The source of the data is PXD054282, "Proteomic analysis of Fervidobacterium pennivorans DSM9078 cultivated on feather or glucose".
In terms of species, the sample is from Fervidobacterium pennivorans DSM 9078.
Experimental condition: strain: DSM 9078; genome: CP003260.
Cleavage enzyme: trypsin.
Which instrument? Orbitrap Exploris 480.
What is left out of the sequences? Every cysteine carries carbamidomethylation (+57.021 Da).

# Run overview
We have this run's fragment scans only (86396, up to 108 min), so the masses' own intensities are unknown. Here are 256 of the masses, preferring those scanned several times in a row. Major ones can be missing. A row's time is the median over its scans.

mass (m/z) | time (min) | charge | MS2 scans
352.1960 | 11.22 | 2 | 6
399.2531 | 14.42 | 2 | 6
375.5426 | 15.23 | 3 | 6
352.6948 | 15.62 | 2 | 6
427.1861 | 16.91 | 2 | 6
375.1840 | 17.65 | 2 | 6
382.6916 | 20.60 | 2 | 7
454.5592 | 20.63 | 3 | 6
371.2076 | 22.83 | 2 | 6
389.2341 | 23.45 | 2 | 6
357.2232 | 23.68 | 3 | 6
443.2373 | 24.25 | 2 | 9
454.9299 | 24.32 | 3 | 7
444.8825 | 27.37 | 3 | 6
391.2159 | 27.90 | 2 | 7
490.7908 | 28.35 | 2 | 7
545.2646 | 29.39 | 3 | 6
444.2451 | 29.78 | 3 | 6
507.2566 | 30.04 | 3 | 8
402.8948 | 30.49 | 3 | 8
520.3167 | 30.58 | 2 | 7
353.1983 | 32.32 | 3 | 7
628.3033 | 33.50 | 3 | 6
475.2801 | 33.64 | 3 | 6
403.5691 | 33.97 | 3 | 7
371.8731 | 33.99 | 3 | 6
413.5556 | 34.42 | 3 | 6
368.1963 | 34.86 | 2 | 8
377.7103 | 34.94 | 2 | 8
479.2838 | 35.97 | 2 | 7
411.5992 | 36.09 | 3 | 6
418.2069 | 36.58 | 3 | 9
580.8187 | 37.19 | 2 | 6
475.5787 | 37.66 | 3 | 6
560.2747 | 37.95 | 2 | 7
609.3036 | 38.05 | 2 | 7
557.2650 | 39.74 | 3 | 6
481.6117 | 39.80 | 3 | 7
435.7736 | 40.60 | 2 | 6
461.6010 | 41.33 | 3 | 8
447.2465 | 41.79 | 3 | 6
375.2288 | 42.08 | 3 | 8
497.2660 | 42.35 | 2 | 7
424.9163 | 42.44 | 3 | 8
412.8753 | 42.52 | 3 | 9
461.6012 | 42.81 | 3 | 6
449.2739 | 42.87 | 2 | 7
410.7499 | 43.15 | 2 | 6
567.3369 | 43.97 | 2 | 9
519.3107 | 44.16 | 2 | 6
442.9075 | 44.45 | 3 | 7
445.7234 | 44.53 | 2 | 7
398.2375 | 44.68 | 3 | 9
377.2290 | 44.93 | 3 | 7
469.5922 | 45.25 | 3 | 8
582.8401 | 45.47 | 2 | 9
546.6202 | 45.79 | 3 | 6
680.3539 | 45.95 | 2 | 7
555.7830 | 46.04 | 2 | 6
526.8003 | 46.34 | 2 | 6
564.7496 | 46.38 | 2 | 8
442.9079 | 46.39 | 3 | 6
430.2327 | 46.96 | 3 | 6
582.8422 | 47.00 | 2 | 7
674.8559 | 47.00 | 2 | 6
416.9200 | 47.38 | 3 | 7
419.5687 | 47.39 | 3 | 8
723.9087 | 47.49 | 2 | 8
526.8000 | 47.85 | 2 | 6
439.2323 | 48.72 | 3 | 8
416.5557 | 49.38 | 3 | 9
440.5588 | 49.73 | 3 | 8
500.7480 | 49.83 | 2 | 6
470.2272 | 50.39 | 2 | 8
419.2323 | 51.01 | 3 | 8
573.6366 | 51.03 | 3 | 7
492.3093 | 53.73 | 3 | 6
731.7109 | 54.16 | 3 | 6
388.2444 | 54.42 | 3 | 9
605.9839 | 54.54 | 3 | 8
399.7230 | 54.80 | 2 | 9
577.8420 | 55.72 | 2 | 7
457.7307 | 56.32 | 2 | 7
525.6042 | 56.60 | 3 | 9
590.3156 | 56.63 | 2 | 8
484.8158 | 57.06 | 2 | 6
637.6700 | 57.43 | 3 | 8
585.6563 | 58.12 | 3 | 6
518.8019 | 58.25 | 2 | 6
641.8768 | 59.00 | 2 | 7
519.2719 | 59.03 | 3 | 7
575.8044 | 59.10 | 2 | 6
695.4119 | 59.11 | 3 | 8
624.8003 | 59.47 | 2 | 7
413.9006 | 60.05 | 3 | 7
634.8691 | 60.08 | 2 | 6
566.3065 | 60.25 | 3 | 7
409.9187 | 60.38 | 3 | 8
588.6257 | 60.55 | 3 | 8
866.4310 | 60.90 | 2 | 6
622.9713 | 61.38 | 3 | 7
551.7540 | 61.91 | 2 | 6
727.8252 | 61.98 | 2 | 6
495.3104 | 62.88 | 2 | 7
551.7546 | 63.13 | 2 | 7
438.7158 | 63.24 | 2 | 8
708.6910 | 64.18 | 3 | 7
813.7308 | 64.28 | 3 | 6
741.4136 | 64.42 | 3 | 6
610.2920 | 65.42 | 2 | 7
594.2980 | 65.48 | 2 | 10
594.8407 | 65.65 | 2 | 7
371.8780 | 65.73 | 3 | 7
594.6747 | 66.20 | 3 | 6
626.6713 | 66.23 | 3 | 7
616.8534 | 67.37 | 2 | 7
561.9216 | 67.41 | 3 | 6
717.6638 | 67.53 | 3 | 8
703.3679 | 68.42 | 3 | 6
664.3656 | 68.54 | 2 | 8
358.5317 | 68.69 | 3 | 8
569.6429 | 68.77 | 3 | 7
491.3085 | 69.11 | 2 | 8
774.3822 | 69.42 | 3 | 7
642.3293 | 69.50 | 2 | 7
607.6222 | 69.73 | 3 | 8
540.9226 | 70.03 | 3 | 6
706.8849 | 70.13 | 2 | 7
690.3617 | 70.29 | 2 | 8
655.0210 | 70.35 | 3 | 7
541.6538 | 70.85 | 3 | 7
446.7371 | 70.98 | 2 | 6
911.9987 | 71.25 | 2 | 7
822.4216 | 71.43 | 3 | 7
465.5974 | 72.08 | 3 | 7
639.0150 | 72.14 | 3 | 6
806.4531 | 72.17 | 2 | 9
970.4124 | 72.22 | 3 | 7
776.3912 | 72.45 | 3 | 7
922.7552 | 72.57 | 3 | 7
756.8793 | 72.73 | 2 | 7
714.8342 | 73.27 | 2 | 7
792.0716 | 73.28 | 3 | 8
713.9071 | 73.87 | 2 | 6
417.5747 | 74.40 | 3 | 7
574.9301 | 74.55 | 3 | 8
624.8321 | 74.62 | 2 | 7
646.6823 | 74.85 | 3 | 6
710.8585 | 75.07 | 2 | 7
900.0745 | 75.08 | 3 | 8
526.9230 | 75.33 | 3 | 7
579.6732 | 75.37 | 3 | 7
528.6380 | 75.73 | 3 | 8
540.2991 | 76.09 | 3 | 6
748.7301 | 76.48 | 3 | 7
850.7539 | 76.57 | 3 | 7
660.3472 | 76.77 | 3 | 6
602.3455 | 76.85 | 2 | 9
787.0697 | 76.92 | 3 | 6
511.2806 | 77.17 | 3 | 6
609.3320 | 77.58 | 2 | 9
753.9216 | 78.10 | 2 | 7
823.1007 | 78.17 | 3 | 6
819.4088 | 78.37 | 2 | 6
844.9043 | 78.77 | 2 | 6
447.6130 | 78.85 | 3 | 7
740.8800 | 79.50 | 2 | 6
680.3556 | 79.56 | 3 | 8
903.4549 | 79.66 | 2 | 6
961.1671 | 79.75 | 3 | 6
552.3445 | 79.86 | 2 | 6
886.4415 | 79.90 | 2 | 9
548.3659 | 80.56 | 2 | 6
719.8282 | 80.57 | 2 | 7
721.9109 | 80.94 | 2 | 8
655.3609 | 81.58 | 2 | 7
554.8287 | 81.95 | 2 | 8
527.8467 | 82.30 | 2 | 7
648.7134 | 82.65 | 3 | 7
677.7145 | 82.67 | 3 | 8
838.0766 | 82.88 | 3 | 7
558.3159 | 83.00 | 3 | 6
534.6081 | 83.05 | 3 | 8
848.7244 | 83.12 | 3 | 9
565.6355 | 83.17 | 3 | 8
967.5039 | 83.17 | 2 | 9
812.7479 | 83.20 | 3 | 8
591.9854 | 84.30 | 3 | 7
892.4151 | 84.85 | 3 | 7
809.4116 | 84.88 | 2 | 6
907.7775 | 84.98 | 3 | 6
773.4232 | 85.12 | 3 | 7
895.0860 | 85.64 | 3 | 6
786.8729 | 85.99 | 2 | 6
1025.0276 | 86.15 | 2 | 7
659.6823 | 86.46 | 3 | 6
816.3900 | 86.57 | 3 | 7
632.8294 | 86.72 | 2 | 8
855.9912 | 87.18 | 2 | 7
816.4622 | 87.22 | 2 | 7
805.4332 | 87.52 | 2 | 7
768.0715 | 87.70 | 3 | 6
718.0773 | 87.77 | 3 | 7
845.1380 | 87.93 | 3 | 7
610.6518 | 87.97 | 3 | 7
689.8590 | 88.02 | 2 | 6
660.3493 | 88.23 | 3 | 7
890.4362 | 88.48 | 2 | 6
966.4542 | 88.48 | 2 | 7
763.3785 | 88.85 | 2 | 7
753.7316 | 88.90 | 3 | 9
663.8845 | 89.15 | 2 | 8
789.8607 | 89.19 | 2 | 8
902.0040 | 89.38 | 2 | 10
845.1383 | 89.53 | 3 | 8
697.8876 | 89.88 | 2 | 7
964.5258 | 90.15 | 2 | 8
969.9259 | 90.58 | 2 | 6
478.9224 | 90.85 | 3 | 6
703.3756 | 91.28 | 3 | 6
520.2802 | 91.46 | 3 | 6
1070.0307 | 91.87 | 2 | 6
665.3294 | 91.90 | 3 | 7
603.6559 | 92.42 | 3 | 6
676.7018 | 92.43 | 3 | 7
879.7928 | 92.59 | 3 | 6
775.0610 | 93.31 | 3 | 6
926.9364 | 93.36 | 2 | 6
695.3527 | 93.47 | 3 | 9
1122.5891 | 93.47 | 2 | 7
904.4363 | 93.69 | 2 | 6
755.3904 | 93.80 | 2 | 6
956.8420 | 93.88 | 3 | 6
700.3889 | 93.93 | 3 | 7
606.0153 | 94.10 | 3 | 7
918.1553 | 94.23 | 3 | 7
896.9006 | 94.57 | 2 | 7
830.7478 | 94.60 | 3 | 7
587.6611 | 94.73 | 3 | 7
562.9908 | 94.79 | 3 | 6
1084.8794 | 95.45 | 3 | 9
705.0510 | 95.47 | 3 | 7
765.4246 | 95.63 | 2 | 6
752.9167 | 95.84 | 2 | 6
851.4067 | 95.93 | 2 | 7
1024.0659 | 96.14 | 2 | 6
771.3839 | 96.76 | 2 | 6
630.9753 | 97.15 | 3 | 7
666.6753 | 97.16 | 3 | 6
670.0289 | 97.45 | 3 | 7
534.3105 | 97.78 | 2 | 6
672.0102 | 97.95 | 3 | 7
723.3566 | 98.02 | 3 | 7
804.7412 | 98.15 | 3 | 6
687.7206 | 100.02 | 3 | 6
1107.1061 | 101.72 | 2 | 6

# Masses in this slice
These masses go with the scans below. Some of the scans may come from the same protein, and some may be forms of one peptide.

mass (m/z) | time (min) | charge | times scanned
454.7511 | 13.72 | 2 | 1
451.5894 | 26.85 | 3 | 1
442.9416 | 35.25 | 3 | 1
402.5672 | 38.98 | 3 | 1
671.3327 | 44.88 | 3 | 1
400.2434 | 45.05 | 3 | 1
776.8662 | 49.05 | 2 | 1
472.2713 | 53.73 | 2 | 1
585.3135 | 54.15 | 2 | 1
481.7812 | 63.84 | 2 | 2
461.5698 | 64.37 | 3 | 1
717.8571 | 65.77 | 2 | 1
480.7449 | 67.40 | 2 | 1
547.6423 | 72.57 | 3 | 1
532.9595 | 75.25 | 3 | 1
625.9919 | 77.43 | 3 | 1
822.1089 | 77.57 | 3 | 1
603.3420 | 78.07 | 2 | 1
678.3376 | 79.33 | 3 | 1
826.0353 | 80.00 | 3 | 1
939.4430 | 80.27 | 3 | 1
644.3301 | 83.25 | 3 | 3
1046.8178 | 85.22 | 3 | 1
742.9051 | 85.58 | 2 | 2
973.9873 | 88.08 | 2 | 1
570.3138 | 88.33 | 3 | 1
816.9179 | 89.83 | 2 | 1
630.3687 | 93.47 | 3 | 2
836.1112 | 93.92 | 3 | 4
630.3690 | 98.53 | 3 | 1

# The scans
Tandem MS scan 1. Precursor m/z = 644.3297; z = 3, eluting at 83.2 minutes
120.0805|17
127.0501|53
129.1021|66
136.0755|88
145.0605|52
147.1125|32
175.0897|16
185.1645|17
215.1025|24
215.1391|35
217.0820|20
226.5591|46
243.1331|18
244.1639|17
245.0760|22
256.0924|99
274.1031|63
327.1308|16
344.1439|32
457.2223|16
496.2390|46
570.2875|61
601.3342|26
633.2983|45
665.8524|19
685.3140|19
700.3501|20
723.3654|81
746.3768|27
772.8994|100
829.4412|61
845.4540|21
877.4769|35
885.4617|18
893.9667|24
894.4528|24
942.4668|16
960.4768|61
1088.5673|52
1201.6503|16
Annotated peaks: 127.0501: b2-H2O | 129.1021: y1-H2O | 136.0755: immonium Y | 145.0605: b2 | 147.1125: y1 | 215.1025: VD internal | 215.1391: EI-CO internal | 217.0820: SE internal | 243.1331: EI internal | 245.0760: DE internal | 256.0924: b3-H2O | 274.1031: b3 | 344.1439: VDE internal | 496.2390: y4 | 601.3342: y10^2 | 633.2983: y5 | 665.8524: y11^2 | 723.3654: y12^2 | 746.3768: y6 | 772.8994: y13^2 | 829.4412: y14^2 | 845.4540: y7 | 893.9667: y15^2 | 942.4668: y8-H2O | 960.4768: y8 | 1088.5673: y9 | 1201.6503: y10
Potential peptides:
* GSEIVDELKDVLHGYEK | 0.99
From: Nicotinamidase-like amidase (Ferpe_0913, H9UBY1)

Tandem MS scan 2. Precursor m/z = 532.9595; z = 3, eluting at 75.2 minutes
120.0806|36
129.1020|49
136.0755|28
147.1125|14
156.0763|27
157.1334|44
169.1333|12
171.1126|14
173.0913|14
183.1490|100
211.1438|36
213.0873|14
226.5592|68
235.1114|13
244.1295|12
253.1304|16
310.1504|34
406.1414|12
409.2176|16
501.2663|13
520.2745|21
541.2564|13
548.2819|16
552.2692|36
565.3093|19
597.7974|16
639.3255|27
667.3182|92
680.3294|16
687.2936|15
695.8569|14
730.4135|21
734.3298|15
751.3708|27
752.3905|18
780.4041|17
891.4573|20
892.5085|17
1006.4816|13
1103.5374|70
Annotated peaks: 129.1020: y1-H2O | 147.1125: y1 | 171.1126: b2 | 552.2692: y9^2 | 891.4573: y7 | 1006.4816: y8 | 1103.5374: y9
Potential peptides:
* LGIPIPDTWDDVKK | 0.90
From: Carbohydrate ABC transporter substrate-binding protein, CUT1 family (Ferpe_0447, H9UAP4)

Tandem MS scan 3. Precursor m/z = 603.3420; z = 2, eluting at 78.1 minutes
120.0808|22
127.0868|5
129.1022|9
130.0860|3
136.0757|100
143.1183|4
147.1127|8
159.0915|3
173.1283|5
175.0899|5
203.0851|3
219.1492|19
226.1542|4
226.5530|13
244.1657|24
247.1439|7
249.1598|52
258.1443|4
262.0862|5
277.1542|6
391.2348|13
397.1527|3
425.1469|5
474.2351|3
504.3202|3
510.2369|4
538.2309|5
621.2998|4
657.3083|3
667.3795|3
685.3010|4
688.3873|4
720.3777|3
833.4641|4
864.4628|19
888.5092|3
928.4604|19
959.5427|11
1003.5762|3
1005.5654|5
Annotated peaks: 120.0808: immonium F | 129.1022: y1-H2O | 130.0860: y1-NH3 | 147.1127: y1 | 219.1492: a2 | 247.1439: b2 | 258.1443: y2-H2O | 688.3873: y6 | 888.5092: y8 | 959.5427: y9
Potential peptides:
* FVASIAELVEK | 0.90
From: Carbohydrate ABC transporter substrate-binding protein, CUT1 family (Ferpe_0447, H9UAP4)
Further peaks fit a co-eluting peptide: YLGGM[Oxidation]YIFPK (2+), giving 244.1657: y2 | 277.1542: b2 | 391.2348: y3 | 504.3202: y4 | 538.2309: b5 | 667.3795: y5 | 928.4604: y8

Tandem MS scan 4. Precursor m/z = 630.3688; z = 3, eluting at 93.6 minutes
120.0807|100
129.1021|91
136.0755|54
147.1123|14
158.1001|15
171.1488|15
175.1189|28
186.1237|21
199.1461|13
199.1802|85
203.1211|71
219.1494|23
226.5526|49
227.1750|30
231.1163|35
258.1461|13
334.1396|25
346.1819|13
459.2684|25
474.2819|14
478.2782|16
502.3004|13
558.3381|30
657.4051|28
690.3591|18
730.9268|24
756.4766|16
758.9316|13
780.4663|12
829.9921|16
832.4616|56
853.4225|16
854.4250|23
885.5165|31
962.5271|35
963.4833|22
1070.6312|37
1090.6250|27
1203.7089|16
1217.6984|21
Annotated peaks: 120.0807: immonium F | 175.1189: y1 | 203.1211: a2 | 231.1163: b2 | 258.1461: VTG internal | 478.2782: y4 | 730.9268: y13^2 | 780.4663: y14^2 | 829.9921: y15^2 | 962.5271: y8 | 1090.6250: y9 | 1203.7089: y10
Potential peptides:
* MVVVTGVLKEEIIGVFR | 0.99
From: adenosylhomocysteine nucleosidase (Ferpe_1039, H9UCA3)

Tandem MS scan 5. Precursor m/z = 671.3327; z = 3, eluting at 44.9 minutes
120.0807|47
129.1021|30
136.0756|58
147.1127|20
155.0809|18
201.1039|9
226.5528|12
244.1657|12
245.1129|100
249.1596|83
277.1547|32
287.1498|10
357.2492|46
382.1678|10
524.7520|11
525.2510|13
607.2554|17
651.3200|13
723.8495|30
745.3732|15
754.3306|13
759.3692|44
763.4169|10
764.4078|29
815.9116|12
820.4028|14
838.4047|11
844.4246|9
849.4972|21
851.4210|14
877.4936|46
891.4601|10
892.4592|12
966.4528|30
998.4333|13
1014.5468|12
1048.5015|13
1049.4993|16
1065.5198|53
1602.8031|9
Annotated peaks: 120.0807: immonium F | 136.0756: immonium Y | 245.1129: y2 | 249.1596: YI-CO internal | 277.1547: YI internal | 287.1498: b2-NH3 | 382.1678: y3 | 651.3200: b5 | 723.8495: b13^2 | 759.3692: b14^2 | 764.4078: b6 | 815.9116: b15^2 | 838.4047: y9 | 849.4972: a7 | 877.4936: b7 | 998.4333: y10 | 1014.5468: b8
Potential peptides:
* FRPSYIIHCGSAGAIHPE | 0.99
From: adenosylhomocysteine nucleosidase (Ferpe_1039, H9UCA3)

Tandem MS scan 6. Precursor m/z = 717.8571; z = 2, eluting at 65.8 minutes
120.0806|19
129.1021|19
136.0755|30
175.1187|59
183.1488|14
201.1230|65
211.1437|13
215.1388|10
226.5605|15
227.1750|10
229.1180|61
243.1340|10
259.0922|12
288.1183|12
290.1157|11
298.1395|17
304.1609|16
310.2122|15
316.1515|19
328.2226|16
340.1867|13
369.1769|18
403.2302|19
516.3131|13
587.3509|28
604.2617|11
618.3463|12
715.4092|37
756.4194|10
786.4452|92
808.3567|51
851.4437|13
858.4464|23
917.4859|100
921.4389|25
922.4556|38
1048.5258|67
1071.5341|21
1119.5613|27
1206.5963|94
Annotated peaks: 175.1187: y1 | 201.1230: a2 | 227.1750: II internal | 229.1180: b2 | 288.1183: ESA internal | 290.1157: SAM internal | 298.1395: b3-H2O | 316.1515: b3 | 369.1769: b4-H2O | 403.2302: y3 | 516.3131: y4 | 587.3509: y5 | 715.4092: y6 | 786.4452: y7 | 917.4859: y8 | 1048.5258: y9 | 1119.5613: y10 | 1206.5963: y11
Potential peptides:
* VESAMMAQAIIDR | 0.99
From: adenosylhomocysteine nucleosidase (Ferpe_1039, H9UCA3)

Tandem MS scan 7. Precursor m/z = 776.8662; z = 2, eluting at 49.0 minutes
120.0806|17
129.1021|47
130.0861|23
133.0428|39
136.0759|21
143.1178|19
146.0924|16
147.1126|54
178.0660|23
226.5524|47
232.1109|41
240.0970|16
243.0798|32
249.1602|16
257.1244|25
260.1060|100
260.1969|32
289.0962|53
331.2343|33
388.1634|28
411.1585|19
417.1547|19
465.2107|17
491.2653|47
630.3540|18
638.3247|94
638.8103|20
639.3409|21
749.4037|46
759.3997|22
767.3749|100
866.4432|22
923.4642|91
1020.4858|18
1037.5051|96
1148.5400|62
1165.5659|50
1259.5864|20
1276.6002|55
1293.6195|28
Annotated peaks: 120.0806: immonium F | 129.1021: y1-H2O | 130.0861: y1-NH3 | 133.0428: immonium C(cam) | 147.1126: y1 | 232.1109: a2 | 257.1244: QQ internal | 260.1060: b2 | 260.1969: y2 | 289.0962: CQ internal | 331.2343: y3 | 388.1634: b3 | 417.1547: CQQ internal | 491.2653: y4 | 767.3749: y6 | 866.4432: y7 | 923.4642: y8 | 1020.4858: y9-NH3 | 1037.5051: y9 | 1148.5400: y10-NH3 | 1165.5659: y10 | 1276.6002: y11-NH3 | 1293.6195: y11
Potential peptides:
* VCQQNGVEFCALK | 0.99
From: adenosylhomocysteine nucleosidase (Ferpe_1039, H9UCA3)

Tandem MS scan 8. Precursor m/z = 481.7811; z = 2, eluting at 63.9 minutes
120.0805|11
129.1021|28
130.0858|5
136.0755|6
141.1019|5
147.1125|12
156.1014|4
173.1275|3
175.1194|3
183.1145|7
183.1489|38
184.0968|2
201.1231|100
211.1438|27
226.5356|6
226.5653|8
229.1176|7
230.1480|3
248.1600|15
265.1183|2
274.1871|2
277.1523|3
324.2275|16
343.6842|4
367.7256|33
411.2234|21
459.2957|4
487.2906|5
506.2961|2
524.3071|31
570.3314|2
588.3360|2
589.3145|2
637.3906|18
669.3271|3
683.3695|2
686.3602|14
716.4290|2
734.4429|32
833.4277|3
Annotated peaks: 129.1021: y1-H2O | 130.0858: y1-NH3 | 136.0755: immonium Y | 147.1125: y1 | 183.1489: LP-CO internal | 201.1231: a2 | 211.1438: LP internal | 229.1176: b2 | 230.1480: y2-H2O | 248.1600: y2 | 265.1183: YT internal | 277.1523: IY internal | 324.2275: LPI internal | 367.7256: y6^2 | 411.2234: y3 | 487.2906: PIIY internal | 506.2961: y4-H2O | 524.3071: y4 | 588.3360: PIIYT internal | 637.3906: y5 | 716.4290: y6-H2O | 734.4429: y6
Potential peptides:
* DLPIIYTK | 0.99
From: Nicotinamidase-like amidase (Ferpe_0913, H9UBY1)

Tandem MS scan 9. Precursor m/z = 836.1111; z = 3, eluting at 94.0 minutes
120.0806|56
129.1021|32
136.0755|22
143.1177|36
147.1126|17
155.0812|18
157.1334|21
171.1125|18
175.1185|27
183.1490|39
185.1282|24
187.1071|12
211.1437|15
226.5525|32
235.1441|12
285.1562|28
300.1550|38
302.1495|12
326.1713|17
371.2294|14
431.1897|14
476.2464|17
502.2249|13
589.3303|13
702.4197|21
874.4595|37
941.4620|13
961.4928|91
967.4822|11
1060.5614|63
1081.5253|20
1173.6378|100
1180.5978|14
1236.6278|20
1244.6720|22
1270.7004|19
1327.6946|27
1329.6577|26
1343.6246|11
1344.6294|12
Annotated peaks: 120.0806: immonium F | 136.0755: immonium Y | 155.0812: GP internal | 157.1334: a2 | 175.1185: y1 | 183.1490: PI-CO internal | 185.1282: b2 | 187.1071: VS internal | 211.1437: PI internal | 300.1550: b3 | 302.1495: FGP internal | 476.2464: y4 | 589.3303: y5 | 702.4197: y6 | 874.4595: y8 | 961.4928: y9 | 1060.5614: y10 | 1173.6378: y11 | 1236.6278: b11 | 1270.7004: y12
Potential peptides:
* IADVYDKINFGPIVSGDLIVSDR | 0.99
From: adenosylhomocysteine nucleosidase (Ferpe_1039, H9UCA3)

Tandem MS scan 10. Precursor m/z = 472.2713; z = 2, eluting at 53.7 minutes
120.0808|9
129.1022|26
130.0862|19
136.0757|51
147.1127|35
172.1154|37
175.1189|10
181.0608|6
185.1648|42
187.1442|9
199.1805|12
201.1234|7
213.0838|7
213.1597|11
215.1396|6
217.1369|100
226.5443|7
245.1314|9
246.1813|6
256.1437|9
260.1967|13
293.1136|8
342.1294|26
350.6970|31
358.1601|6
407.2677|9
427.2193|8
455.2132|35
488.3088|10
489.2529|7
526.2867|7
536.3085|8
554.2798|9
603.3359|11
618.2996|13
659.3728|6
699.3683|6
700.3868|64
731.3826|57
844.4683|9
Annotated peaks: 175.1189: y1 | 185.1648: a2 | 213.1597: b2 | 489.2529: y3 | 618.2996: y4 | 731.3826: y5 | 844.4683: y6
Potential peptides:
* VILEQWR | 0.99
From: Carbohydrate ABC transporter substrate-binding protein, CUT1 family (Ferpe_0447, H9UAP4)

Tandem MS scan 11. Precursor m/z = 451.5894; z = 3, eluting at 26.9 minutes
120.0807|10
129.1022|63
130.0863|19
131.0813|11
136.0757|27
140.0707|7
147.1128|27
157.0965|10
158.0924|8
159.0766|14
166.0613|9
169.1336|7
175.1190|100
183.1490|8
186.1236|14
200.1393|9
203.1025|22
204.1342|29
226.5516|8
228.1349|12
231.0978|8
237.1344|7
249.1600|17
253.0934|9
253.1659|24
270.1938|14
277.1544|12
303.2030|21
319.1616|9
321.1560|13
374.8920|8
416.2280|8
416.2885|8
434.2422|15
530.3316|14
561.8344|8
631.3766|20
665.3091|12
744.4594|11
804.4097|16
Annotated peaks: 129.1022: y1-H2O | 130.0863: y1-NH3 | 147.1128: y1 | 186.1236: y2-H2O | 203.1025: a2 | 204.1342: y2 | 231.0978: b2 | 303.2030: y3 | 374.8920: y10^3 | 416.2885: y4 | 530.3316: y5 | 561.8344: y10^2
Potential peptides:
* TEHDKLVNIVGK | 0.99
From: Carbohydrate ABC transporter substrate-binding protein, CUT1 family (Ferpe_0447, H9UAP4)

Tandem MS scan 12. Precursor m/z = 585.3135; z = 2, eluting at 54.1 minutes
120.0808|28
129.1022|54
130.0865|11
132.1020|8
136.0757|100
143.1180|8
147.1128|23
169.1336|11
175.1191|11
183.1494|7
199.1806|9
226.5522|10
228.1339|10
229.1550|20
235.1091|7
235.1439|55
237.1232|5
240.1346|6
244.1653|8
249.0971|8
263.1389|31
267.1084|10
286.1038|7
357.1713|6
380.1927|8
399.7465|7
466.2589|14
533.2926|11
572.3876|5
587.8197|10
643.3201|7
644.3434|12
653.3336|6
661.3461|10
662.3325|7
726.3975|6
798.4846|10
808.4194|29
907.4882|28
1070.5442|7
Annotated peaks: 120.0808: immonium F | 129.1022: y1-H2O | 130.0865: y1-NH3 | 136.0757: immonium Y | 147.1128: y1 | 235.1439: a2 | 263.1389: b2 | 533.2926: y5 | 661.3461: y6 | 808.4194: y7 | 907.4882: y8 | 1070.5442: y9
Potential peptides:
* VYVFQGSLEK | 0.99
From: Carbohydrate ABC transporter substrate-binding protein, CUT1 family (Ferpe_0447, H9UAP4)

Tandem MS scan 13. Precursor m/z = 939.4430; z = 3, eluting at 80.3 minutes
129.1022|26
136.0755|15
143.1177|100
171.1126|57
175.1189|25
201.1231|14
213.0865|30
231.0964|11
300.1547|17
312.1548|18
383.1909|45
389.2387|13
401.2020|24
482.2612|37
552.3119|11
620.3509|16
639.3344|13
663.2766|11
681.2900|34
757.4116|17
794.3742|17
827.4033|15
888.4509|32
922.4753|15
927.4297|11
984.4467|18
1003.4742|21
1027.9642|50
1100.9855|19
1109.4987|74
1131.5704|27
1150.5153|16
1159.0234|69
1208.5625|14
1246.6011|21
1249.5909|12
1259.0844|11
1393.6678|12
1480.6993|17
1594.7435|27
Annotated peaks: 136.0755: immonium Y | 143.1177: a2 | 171.1126: b2 | 175.1189: y1 | 201.1231: TV internal | 213.0865: ET-H2O internal | 231.0964: ET internal | 300.1547: b3 | 383.1909: b4-H2O | 401.2020: b4 | 482.2612: b5-H2O | 620.3509: y5 | 757.4116: y6 | 888.4509: y7 | 927.4297: y15^2 | 984.4467: y16^2 | 1003.4742: y8 | 1027.9642: y17^2 | 1100.9855: y18-NH3^2 | 1109.4987: y18^2 | 1131.5704: y9 | 1150.5153: y19-NH3^2 | 1159.0234: y19^2 | 1208.5625: y20^2 | 1246.6011: y10 | 1259.0844: y21^2 | 1393.6678: y11 | 1480.6993: y12 | 1594.7435: y13
Potential peptides:
* GIETVVYSNCVNSFDKDMHNFALR | 0.99
From: Nicotinamidase-like amidase (Ferpe_0913, H9UBY1)

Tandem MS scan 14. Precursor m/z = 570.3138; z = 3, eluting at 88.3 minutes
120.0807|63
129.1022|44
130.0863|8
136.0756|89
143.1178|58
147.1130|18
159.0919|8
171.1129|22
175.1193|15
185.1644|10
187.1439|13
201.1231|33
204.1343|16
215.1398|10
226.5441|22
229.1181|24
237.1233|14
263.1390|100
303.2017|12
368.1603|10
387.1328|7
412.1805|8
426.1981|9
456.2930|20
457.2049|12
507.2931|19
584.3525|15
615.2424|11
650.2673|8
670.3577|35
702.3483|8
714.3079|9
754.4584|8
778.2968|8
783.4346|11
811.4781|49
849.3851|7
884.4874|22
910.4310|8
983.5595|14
Annotated peaks: 120.0807: immonium F | 129.1022: y1-H2O | 130.0863: y1-NH3 | 136.0756: immonium Y | 143.1178: a2 | 147.1130: y1 | 171.1129: b2 | 187.1439: TI-CO internal | 201.1231: VT internal | 204.1343: y2 | 215.1398: TI internal | 229.1181: EV internal | 303.2017: y3 | 368.1603: YGF internal | 507.2931: y5 | 670.3577: y6 | 783.4346: y7 | 884.4874: y8 | 983.5595: y9
Potential peptides:
* GIVGGNEVVTIYGFVGK | 0.99
From: adenosylhomocysteine nucleosidase (Ferpe_1039, H9UCA3)
Further peaks fit a co-eluting peptide: EQLLAM[Oxidation]VVGGIQAPIR (3+), giving 175.1193: y1 | 456.2930: y4 | 584.3525: y5 | 702.3483: b6 | 754.4584: y7 | 811.4781: y8

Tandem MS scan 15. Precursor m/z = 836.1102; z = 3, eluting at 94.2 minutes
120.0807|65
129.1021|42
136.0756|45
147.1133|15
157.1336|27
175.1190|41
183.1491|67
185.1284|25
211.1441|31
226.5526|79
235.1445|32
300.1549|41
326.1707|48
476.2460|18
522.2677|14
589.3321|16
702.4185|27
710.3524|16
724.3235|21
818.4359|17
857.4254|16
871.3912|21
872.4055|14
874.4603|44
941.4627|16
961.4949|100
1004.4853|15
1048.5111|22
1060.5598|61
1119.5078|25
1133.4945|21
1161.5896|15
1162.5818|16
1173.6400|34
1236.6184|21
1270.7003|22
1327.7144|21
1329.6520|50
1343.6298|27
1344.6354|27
The same precursor as scan 9 and at about the same time. The peaks in common include that scan's y4, y5, y6, y8, y9, y10, y11 and y12.
Annotated peaks: 120.0807: immonium F | 136.0756: immonium Y | 157.1336: a2 | 175.1190: y1 | 183.1491: PI-CO internal | 185.1284: b2 | 211.1441: PI internal | 300.1549: b3 | 476.2460: y4 | 522.2677: y10-NH3^2 | 589.3321: y5 | 702.4185: y6 | 857.4254: y8-NH3 | 874.4603: y8 | 961.4949: y9 | 1060.5598: y10 | 1161.5896: y21^2 | 1162.5818: b10-NH3 | 1173.6400: y11 | 1236.6184: b11 | 1270.7003: y12 | 1327.7144: y13
Potential peptides:
* IADVYDKINFGPIVSGDLIVSDR | 0.99
From: adenosylhomocysteine nucleosidase (Ferpe_1039, H9UCA3)

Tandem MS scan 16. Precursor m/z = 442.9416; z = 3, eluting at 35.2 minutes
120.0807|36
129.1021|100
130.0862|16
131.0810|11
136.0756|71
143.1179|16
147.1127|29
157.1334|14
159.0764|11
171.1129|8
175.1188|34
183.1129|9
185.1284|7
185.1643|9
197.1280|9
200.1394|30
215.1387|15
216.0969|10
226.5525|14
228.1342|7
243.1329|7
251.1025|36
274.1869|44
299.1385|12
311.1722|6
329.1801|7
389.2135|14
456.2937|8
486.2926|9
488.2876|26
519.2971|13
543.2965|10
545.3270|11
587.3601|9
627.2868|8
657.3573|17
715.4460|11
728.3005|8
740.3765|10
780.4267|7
Annotated peaks: 129.1021: y1-H2O | 130.0862: y1-NH3 | 147.1127: y1 | 200.1394: y3-NH3^2 | 715.4460: y6
Potential peptides:
* KLQEIGLELRK | 0.55
From: Carbohydrate ABC transporter substrate-binding protein, CUT1 family (Ferpe_0447, H9UAP4), if the peptide is right

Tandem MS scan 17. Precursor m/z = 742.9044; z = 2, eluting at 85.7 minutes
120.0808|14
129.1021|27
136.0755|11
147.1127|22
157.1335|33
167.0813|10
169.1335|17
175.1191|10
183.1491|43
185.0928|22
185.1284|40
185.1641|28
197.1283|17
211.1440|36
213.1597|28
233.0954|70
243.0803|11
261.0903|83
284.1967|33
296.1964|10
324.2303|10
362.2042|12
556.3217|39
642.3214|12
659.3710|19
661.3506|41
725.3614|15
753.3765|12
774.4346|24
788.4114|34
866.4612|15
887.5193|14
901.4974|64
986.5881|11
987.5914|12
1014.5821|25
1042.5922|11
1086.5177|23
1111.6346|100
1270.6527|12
Annotated peaks: 129.1021: y1-H2O | 147.1127: y1 | 183.1491: LP-CO internal | 185.1641: LV-CO internal | 211.1440: LP internal | 213.1597: LV internal | 233.0954: a2 | 243.0803: b2-H2O | 261.0903: b2 | 324.2303: LPL internal | 556.3217: y10^2 | 659.3710: y6 | 788.4114: y7 | 901.4974: y8 | 1014.5821: y9 | 1111.6346: y10
Potential peptides:
* EMLPLLENGELVK | 0.99
From: adenosylhomocysteine nucleosidase (Ferpe_1039, H9UCA3)
Further peaks fit a co-eluting peptide: ALVLDKVSNTPVVLLGIENTK (3+), giving 185.1284: b2 | 284.1967: b3 | 362.2042: y3 | 661.3506: y6 | 774.4346: y7 | 887.5193: y8 | 986.5881: y9

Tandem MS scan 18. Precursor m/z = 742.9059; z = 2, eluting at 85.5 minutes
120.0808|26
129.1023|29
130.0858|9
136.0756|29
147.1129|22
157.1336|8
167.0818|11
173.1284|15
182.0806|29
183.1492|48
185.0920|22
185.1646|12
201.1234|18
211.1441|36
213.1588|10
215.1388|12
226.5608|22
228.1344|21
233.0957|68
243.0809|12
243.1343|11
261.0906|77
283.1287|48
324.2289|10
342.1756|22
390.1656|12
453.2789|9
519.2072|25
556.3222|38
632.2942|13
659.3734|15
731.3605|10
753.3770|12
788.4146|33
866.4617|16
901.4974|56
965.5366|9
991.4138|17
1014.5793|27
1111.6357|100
Same precursor as scan 17 and at about the same time. Shared peaks include scan 17's b2, y1, y6, y7, y8, y9, y10 and y10^2.
Annotated peaks: 129.1023: y1-H2O | 130.0858: y1-NH3 | 147.1129: y1 | 183.1492: LP-CO internal | 185.1646: LV-CO internal | 211.1441: LP internal | 213.1588: LV internal | 215.1388: LE-CO internal | 233.0957: a2 | 243.0809: b2-H2O | 243.1343: LE internal | 261.0906: b2 | 324.2289: LPL internal | 556.3222: y10^2 | 659.3734: y6 | 788.4146: y7 | 901.4974: y8 | 1014.5793: y9 | 1111.6357: y10
Potential peptides:
* EMLPLLENGELVK | 0.99
From: adenosylhomocysteine nucleosidase (Ferpe_1039, H9UCA3)

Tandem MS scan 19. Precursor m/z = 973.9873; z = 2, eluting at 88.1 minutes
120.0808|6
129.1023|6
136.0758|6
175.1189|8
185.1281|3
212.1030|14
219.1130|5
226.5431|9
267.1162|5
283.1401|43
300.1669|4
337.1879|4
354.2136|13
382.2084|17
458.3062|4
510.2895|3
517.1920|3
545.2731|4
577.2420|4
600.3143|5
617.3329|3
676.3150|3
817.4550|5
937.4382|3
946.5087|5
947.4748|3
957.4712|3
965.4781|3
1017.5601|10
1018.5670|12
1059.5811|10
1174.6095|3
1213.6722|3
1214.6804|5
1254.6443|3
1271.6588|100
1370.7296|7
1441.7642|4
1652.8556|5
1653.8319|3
Annotated peaks: 136.0758: immonium Y | 175.1189: y1 | 212.1030: PN internal | 267.1162: a2 | 283.1401: PNA internal | 382.2084: PNAV internal | 577.2420: b5 | 600.3143: y5-NH3 | 617.3329: y5 | 676.3150: b6 | 817.4550: y7 | 946.5087: y8 | 965.4781: precursor-NH3^2 | 1059.5811: y9 | 1174.6095: y10 | 1254.6443: y11-NH3 | 1271.6588: y11 | 1370.7296: y12 | 1441.7642: y13 | 1652.8556: y15
Potential peptides:
* YMPNAVPDLESISQNLR | 0.99
From: Carbohydrate ABC transporter substrate-binding protein, CUT1 family (Ferpe_0447, H9UAP4)

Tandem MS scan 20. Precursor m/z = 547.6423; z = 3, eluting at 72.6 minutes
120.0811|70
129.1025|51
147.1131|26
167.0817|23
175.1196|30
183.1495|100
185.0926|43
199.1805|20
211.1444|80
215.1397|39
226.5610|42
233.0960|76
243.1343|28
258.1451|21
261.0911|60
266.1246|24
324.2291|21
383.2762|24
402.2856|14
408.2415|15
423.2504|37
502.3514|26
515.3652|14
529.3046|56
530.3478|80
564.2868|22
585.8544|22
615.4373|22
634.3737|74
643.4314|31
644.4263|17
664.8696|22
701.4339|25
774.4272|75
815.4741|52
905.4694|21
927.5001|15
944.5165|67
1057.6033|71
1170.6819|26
Relative to scan 18, this peptide measures about 156.11 Da heavier. The peaks in common include scan 18's b2. Shifted by that mass, divided by the ion's charge: that scan's y6 to 815.4741 (y7 here), y7 to 944.5165 (y8 here), y8 to 1057.6033 (y9 here), y9 to 1170.6819 (y10 here), y10^2 to 634.3737 (y11^2 here).
Annotated peaks: 175.1196: y1 | 233.0960: a2 | 261.0911: b2 | 324.2291: LPL internal | 402.2856: y3 | 408.2415: y7^2 | 423.2504: y11^3 | 515.3652: y4 | 529.3046: y9^2 | 585.8544: y10^2 | 634.3737: y11^2 | 701.4339: y6 | 815.4741: y7 | 927.5001: y8-NH3 | 944.5165: y8 | 1057.6033: y9 | 1170.6819: y10
Potential peptides:
* EMLPLLENGELVKR | 0.90
From: adenosylhomocysteine nucleosidase (Ferpe_1039, H9UCA3)

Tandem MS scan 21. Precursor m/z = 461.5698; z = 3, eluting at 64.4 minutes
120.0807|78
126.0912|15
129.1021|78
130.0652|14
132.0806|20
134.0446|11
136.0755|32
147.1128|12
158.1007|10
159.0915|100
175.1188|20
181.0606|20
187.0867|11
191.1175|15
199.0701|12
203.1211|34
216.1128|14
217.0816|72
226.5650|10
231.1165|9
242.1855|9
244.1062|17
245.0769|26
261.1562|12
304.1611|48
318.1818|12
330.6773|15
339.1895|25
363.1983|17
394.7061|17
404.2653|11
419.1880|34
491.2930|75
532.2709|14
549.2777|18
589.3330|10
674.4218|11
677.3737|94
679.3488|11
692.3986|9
Annotated peaks: 120.0807: immonium F | 175.1188: y1 | 191.1175: a2 | 304.1611: y2 | 419.1880: y3 | 532.2709: y4 | 589.3330: b5
Potential peptides:
* AFKELDFIDER | 0.95
From: Carbohydrate ABC transporter substrate-binding protein, CUT1 family (Ferpe_0447, H9UAP4)

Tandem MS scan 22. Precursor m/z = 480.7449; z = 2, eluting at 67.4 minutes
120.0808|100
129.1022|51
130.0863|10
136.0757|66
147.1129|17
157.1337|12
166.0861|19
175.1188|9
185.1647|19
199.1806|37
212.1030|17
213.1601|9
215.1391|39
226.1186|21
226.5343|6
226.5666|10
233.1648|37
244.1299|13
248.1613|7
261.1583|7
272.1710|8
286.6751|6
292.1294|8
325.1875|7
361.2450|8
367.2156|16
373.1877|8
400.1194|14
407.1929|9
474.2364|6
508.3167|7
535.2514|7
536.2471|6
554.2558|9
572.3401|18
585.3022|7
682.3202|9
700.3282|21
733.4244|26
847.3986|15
Annotated peaks: 120.0808: immonium F | 136.0757: immonium Y | 166.0861: y1 | 233.1648: a2 | 244.1299: b4-NH3^2 | 261.1583: b2 | 292.1294: YGA internal | 407.1929: DKY internal | 554.2558: FDKY internal | 585.3022: y5 | 682.3202: y6-H2O | 700.3282: y6 | 847.3986: y7
Potential peptides:
* LFDKYGAF | 0.98
From: adenosylhomocysteine nucleosidase (Ferpe_1039, H9UCA3)

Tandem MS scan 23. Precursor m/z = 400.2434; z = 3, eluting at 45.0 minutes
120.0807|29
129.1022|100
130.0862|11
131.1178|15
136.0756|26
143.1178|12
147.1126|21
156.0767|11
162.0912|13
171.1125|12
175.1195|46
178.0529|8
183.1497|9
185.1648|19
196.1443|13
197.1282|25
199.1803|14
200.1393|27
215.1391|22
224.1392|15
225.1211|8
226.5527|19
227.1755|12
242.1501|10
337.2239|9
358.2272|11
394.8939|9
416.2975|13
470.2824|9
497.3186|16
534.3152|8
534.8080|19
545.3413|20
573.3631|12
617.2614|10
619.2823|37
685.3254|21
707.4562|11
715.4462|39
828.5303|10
Annotated peaks: 129.1022: y1-H2O | 130.0862: y1-NH3 | 147.1126: y1 | 200.1393: y3-NH3^2 | 224.1392: b2-H2O | 225.1211: b2-NH3 | 242.1501: b2 | 358.2272: y6^2 | 416.2975: y3 | 470.2824: y8-H2O^2 | 534.3152: y9-H2O^2 | 534.8080: y9-NH3^2 | 545.3413: y4 | 715.4462: y6 | 828.5303: y7
Potential peptides:
* LQEIGLELRK | 0.99
From: Carbohydrate ABC transporter substrate-binding protein, CUT1 family (Ferpe_0447, H9UAP4)

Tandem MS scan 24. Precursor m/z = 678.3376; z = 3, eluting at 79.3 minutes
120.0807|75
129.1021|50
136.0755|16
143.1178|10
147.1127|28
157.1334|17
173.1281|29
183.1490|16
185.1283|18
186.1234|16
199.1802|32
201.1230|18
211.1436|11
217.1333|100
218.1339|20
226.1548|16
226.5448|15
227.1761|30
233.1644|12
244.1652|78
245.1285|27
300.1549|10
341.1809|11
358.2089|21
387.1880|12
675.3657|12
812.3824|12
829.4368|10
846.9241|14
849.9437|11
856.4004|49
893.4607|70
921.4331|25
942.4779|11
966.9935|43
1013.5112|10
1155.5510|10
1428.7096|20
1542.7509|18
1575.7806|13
Annotated peaks: 120.0807: immonium F | 129.1021: y1-H2O | 136.0755: immonium Y | 147.1127: y1 | 201.1230: y2-NH3 | 233.1644: a2 | 675.3657: y7 | 921.4331: y9 | 942.4779: b8 | 1013.5112: b9
Potential peptides:
* LFDKYGAFAVDMDSAAIAK | 0.90
From: adenosylhomocysteine nucleosidase (Ferpe_1039, H9UCA3)

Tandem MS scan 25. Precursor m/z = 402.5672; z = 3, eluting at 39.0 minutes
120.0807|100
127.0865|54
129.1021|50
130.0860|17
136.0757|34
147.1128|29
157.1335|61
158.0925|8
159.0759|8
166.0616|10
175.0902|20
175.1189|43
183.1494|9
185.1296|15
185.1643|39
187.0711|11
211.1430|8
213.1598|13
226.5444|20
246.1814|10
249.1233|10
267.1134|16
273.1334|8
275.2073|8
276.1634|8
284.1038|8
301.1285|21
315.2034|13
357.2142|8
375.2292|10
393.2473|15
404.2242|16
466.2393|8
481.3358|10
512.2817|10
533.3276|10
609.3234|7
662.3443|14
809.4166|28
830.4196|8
Annotated peaks: 120.0807: immonium F | 129.1021: y1-H2O | 130.0860: y1-NH3 | 147.1128: y1 | 157.1335: a2 | 185.1296: b2 | 275.2073: y2 | 662.3443: y6 | 809.4166: y7
Potential peptides:
* AIVIFANSDKK | 0.99
From: Carbohydrate ABC transporter substrate-binding protein, CUT1 family (Ferpe_0447, H9UAP4)

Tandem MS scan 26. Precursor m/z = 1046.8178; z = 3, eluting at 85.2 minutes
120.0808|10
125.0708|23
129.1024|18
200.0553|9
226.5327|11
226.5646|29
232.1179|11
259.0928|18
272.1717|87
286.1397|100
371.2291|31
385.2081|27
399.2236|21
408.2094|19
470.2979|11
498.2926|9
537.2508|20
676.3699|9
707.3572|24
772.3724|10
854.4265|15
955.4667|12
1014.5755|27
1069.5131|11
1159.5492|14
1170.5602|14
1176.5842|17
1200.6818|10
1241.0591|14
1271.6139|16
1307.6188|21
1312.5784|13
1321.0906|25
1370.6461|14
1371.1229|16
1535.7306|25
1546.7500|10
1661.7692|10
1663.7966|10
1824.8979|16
Annotated peaks: 120.0808: immonium F | 129.1024: y1-H2O | 286.1397: b3 | 371.2291: a4 | 385.2081: GDLV internal | 399.2236: b4 | 408.2094: y4 | 470.2979: a5 | 498.2926: b5 | 537.2508: y5 | 707.3572: y7 | 854.4265: y8 | 955.4667: y9 | 1069.5131: y10 | 1170.5602: y11 | 1241.0591: y22^2 | 1271.6139: y12 | 1312.5784: y23-NH3^2 | 1321.0906: y23^2 | 1546.7500: y14 | 1661.7692: y15
Potential peptides:
* IGDLVCGSVFYEHDFQTTNTFGIESSSK | 0.99
From: adenosylhomocysteine nucleosidase (Ferpe_1039, H9UCA3)

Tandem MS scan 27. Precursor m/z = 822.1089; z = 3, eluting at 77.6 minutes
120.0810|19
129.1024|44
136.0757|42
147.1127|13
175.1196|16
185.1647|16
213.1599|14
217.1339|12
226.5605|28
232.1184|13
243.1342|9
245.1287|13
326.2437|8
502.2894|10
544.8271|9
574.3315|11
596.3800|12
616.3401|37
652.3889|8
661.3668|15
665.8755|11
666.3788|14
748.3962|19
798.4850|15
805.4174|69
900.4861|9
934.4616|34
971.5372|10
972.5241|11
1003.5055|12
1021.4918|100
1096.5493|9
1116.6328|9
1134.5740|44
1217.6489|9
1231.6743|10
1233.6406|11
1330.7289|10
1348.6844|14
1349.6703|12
Annotated peaks: 120.0810: immonium F | 136.0757: immonium Y | 175.1196: y1 | 185.1647: VL-CO internal | 213.1599: VL internal | 217.1339: PF-CO internal | 245.1287: PF internal | 502.2894: b8^2 | 574.3315: y5 | 596.3800: b5 | 616.3401: b10^2 | 661.3668: y6 | 665.8755: b11^2 | 666.3788: b11^2 isotope | 748.3962: y7 | 805.4174: y8 | 934.4616: y9 | 1021.4918: y10 | 1134.5740: y11 | 1231.6743: b10 | 1233.6406: y12 | 1330.7289: b11 | 1348.6844: y13
Potential peptides:
* KPEKLPFYIDVLSEGSSSIAQR | 0.99
From: Carbohydrate ABC transporter substrate-binding protein, CUT1 family (Ferpe_0447, H9UAP4)

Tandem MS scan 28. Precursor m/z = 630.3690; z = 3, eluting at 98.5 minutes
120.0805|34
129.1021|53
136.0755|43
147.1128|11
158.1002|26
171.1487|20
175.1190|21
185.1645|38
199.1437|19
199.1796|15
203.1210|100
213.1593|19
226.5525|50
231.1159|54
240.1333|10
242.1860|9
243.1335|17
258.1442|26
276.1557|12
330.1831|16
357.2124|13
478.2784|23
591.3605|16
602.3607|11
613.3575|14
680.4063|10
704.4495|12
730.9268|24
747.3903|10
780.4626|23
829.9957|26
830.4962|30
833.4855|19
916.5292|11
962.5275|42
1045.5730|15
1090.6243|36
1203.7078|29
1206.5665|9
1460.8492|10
Same precursor as scan 4, but 5 min later. The peaks in common include scan 4's y1, y4, y8, y9, y10, y13^2, y14^2 and y15^2.
Annotated peaks: 120.0805: immonium F | 171.1487: VV-CO internal | 175.1190: y1 | 185.1645: VL-CO internal | 199.1437: VV internal | 203.1210: a2 | 213.1593: VL internal | 231.1159: b2 | 240.1333: KE-H2O internal | 242.1860: LK internal | 243.1335: EI internal | 258.1442: KE internal | 330.1831: b3 | 357.2124: VVTG internal | 478.2784: y4 | 591.3605: y5 | 602.3607: y10^2 | 680.4063: y12^2 | 704.4495: y6 | 730.9268: y13^2 | 780.4626: y14^2 | 829.9957: y15^2 | 830.4962: y15^2 isotope | 833.4855: y7 | 962.5275: y8 | 1090.6243: y9 | 1203.7078: y10 | 1460.8492: y13
Potential peptides:
* MVVVTGVLKEEIIGVFR | 0.99
From: adenosylhomocysteine nucleosidase (Ferpe_1039, H9UCA3)

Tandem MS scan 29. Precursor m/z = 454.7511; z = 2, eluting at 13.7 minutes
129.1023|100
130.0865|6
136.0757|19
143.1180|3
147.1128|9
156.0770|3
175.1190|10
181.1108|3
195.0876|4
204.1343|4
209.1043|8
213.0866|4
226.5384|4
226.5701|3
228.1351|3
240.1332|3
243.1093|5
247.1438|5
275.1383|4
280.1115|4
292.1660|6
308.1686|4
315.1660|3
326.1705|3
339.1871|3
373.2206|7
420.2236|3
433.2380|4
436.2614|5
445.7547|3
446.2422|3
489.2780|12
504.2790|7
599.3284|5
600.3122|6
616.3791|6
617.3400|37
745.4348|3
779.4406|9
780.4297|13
Annotated peaks: 136.0757: immonium Y | 175.1190: y1 | 275.1383: b2-NH3 | 292.1660: b2 | 315.1660: SLN internal | 373.2206: y6^2 | 420.2236: b3 | 446.2422: precursor-NH3^2 | 489.2780: y4 | 599.3284: y5-H2O | 600.3122: y5-NH3 | 617.3400: y5 | 745.4348: y6
Potential peptides:
* YKQSLNR | 0.95
From: Carbohydrate ABC transporter substrate-binding protein, CUT1 family (Ferpe_0447, H9UAP4)

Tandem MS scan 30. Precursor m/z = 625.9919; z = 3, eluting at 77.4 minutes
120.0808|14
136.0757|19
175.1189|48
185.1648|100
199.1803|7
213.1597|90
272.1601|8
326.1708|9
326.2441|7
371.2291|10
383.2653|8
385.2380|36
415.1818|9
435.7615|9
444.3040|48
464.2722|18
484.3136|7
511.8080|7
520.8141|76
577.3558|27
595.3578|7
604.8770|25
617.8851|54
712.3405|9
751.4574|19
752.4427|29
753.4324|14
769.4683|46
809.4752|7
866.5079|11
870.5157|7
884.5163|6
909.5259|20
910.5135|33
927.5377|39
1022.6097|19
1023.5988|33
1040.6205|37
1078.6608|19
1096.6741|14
Annotated peaks: 120.0808: immonium F | 136.0757: immonium Y | 712.3405: b6
Potential peptides:
* SRYSAFYGTNLENLLK | 0.60
From: Nicotinamidase-like amidase (Ferpe_0913, H9UBY1), if the peptide is right

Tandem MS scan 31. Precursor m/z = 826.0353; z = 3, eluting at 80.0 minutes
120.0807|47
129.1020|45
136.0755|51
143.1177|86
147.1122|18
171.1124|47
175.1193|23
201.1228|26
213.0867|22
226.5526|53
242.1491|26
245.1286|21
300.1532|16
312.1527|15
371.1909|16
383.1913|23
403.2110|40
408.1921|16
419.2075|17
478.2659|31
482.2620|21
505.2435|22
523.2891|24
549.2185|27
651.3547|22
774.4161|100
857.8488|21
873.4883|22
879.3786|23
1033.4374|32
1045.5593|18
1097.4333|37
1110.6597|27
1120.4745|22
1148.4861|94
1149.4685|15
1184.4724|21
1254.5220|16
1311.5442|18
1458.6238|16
Against scan 13, the neutral mass is about 340.22 Da lighter. The peaks in common include scan 13's b2 and b3. Moved by the same mass, divided by the ion's charge: scan 13's y13 to 1254.5220 (y10 here), y17^2 to 857.8488 (y14^2 here).
Annotated peaks: 120.0807: immonium F | 136.0755: immonium Y | 143.1177: a2 | 171.1124: b2 | 300.1532: b3 | 383.1913: b4-H2O | 482.2620: b5-H2O | 857.8488: y14^2 | 1254.5220: y10
Potential peptides:
* GIETVVYSNCVNSFDKDMHNF | 0.60
From: Nicotinamidase-like amidase (Ferpe_0913, H9UBY1), if the peptide is right

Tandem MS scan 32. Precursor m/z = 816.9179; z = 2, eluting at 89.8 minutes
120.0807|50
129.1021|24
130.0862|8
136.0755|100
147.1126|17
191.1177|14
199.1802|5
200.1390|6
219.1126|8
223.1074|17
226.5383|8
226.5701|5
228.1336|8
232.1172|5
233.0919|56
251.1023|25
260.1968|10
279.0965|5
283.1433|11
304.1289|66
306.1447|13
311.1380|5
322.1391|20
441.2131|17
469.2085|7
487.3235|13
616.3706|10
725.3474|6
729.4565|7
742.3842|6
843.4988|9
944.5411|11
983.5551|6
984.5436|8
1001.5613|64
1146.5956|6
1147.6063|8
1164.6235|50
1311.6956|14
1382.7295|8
Annotated peaks: 120.0807: immonium F | 129.1021: y1-H2O | 130.0862: y1-NH3 | 136.0755: immonium Y | 147.1126: y1 | 191.1177: AF-CO internal | 200.1390: NL-CO internal | 219.1126: AF internal | 223.1074: a2 | 228.1336: NL internal | 233.0919: b2-H2O | 251.1023: b2 | 260.1968: y2 | 283.1433: FY-CO internal | 304.1289: b3-H2O | 306.1447: SAF internal | 311.1380: FY internal | 322.1391: b3 | 441.2131: a4 | 469.2085: b4 | 487.3235: y4 | 616.3706: y5 | 729.4565: y6 | 843.4988: y7 | 944.5411: y8 | 983.5551: y9-H2O | 984.5436: y9-NH3 | 1001.5613: y9 | 1147.6063: y10-NH3 | 1164.6235: y10 | 1311.6956: y11 | 1382.7295: y12
Potential peptides:
* YSAFYGTNLENLLK | 0.99
From: Nicotinamidase-like amidase (Ferpe_0913, H9UBY1)

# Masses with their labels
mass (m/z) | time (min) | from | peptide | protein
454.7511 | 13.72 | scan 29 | YKQSLNR | Carbohydrate ABC transporter substrate-binding protein, CUT1 family (H9UAP4)
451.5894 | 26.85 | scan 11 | TEHDKLVNIVGK | Carbohydrate ABC transporter substrate-binding protein, CUT1 family (H9UAP4)
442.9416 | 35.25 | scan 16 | KLQEIGLELRK (uncertain) | Carbohydrate ABC transporter substrate-binding protein, CUT1 family (H9UAP4), if the peptide is right
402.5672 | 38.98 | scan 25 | AIVIFANSDKK | Carbohydrate ABC transporter substrate-binding protein, CUT1 family (H9UAP4)
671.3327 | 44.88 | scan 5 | FRPSYIIHCGSAGAIHPE | adenosylhomocysteine nucleosidase (H9UCA3)
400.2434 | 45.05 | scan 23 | LQEIGLELRK | Carbohydrate ABC transporter substrate-binding protein, CUT1 family (H9UAP4)
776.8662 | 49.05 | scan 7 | VCQQNGVEFCALK | adenosylhomocysteine nucleosidase (H9UCA3)
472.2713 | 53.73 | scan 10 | VILEQWR | Carbohydrate ABC transporter substrate-binding protein, CUT1 family (H9UAP4)
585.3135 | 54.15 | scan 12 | VYVFQGSLEK | Carbohydrate ABC transporter substrate-binding protein, CUT1 family (H9UAP4)
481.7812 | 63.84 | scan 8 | DLPIIYTK | Nicotinamidase-like amidase (H9UBY1)
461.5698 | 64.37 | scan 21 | AFKELDFIDER | Carbohydrate ABC transporter substrate-binding protein, CUT1 family (H9UAP4)
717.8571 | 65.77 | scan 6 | VESAMMAQAIIDR | adenosylhomocysteine nucleosidase (H9UCA3)
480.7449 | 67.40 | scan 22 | LFDKYGAF | adenosylhomocysteine nucleosidase (H9UCA3)
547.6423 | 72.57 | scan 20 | EMLPLLENGELVKR | adenosylhomocysteine nucleosidase (H9UCA3)
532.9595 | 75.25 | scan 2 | LGIPIPDTWDDVKK | Carbohydrate ABC transporter substrate-binding protein, CUT1 family (H9UAP4)
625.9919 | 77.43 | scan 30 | SRYSAFYGTNLENLLK (uncertain) | Nicotinamidase-like amidase (H9UBY1), if the peptide is right
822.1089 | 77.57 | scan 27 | KPEKLPFYIDVLSEGSSSIAQR | Carbohydrate ABC transporter substrate-binding protein, CUT1 family (H9UAP4)
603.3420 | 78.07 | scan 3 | FVASIAELVEK | Carbohydrate ABC transporter substrate-binding protein, CUT1 family (H9UAP4)
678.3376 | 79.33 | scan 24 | LFDKYGAFAVDMDSAAIAK | adenosylhomocysteine nucleosidase (H9UCA3)
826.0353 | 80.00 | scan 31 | GIETVVYSNCVNSFDKDMHNF (uncertain) | Nicotinamidase-like amidase (H9UBY1), if the peptide is right
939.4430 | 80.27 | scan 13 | GIETVVYSNCVNSFDKDMHNFALR | Nicotinamidase-like amidase (H9UBY1)
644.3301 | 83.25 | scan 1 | GSEIVDELKDVLHGYEK | Nicotinamidase-like amidase (H9UBY1)
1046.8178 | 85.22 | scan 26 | IGDLVCGSVFYEHDFQTTNTFGIESSSK | adenosylhomocysteine nucleosidase (H9UCA3)
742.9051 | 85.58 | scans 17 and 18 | EMLPLLENGELVK | adenosylhomocysteine nucleosidase (H9UCA3)
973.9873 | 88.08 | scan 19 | YMPNAVPDLESISQNLR | Carbohydrate ABC transporter substrate-binding protein, CUT1 family (H9UAP4)
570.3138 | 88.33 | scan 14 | GIVGGNEVVTIYGFVGK | adenosylhomocysteine nucleosidase (H9UCA3)
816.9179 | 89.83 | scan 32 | YSAFYGTNLENLLK | Nicotinamidase-like amidase (H9UBY1)
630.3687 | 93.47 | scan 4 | MVVVTGVLKEEIIGVFR | adenosylhomocysteine nucleosidase (H9UCA3)
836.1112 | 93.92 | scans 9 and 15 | IADVYDKINFGPIVSGDLIVSDR | adenosylhomocysteine nucleosidase (H9UCA3)
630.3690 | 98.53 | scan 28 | MVVVTGVLKEEIIGVFR | adenosylhomocysteine nucleosidase (H9UCA3)

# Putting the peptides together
- Scans 1, 8, 13 and 32: 4 peptides of Nicotinamidase-like amidase (Ferpe_0913, H9UBY1). These scans cover residues 43-50, 73-89, 98-111 and 140-163 of its 174 residues. Scans 30 and 31 may belong here too.
- Scans 2, 3, 10, 11, 12, 19, 21, 23, 25, 27 and 29: 11 peptides of Carbohydrate ABC transporter substrate-binding protein, CUT1 family (Ferpe_0447, H9UAP4). These scans cover residues 33-43, 306-312, 390-399, 416-444, 466-487, 505-514, 679-692, 826-836, 876-886 and 890-896 of its 982 residues. Scan 16 may belong here too.
- Scans 4, 5, 6, 7, 9, 14, 15, 17, 18, 20, 22, 24, 26 and 28: 11 peptides of adenosylhomocysteine nucleosidase (Ferpe_1039, H9UCA3). These scans cover residues 1-31, 36-83, 86-113, 118-140 and 146-177 of its 215 residues.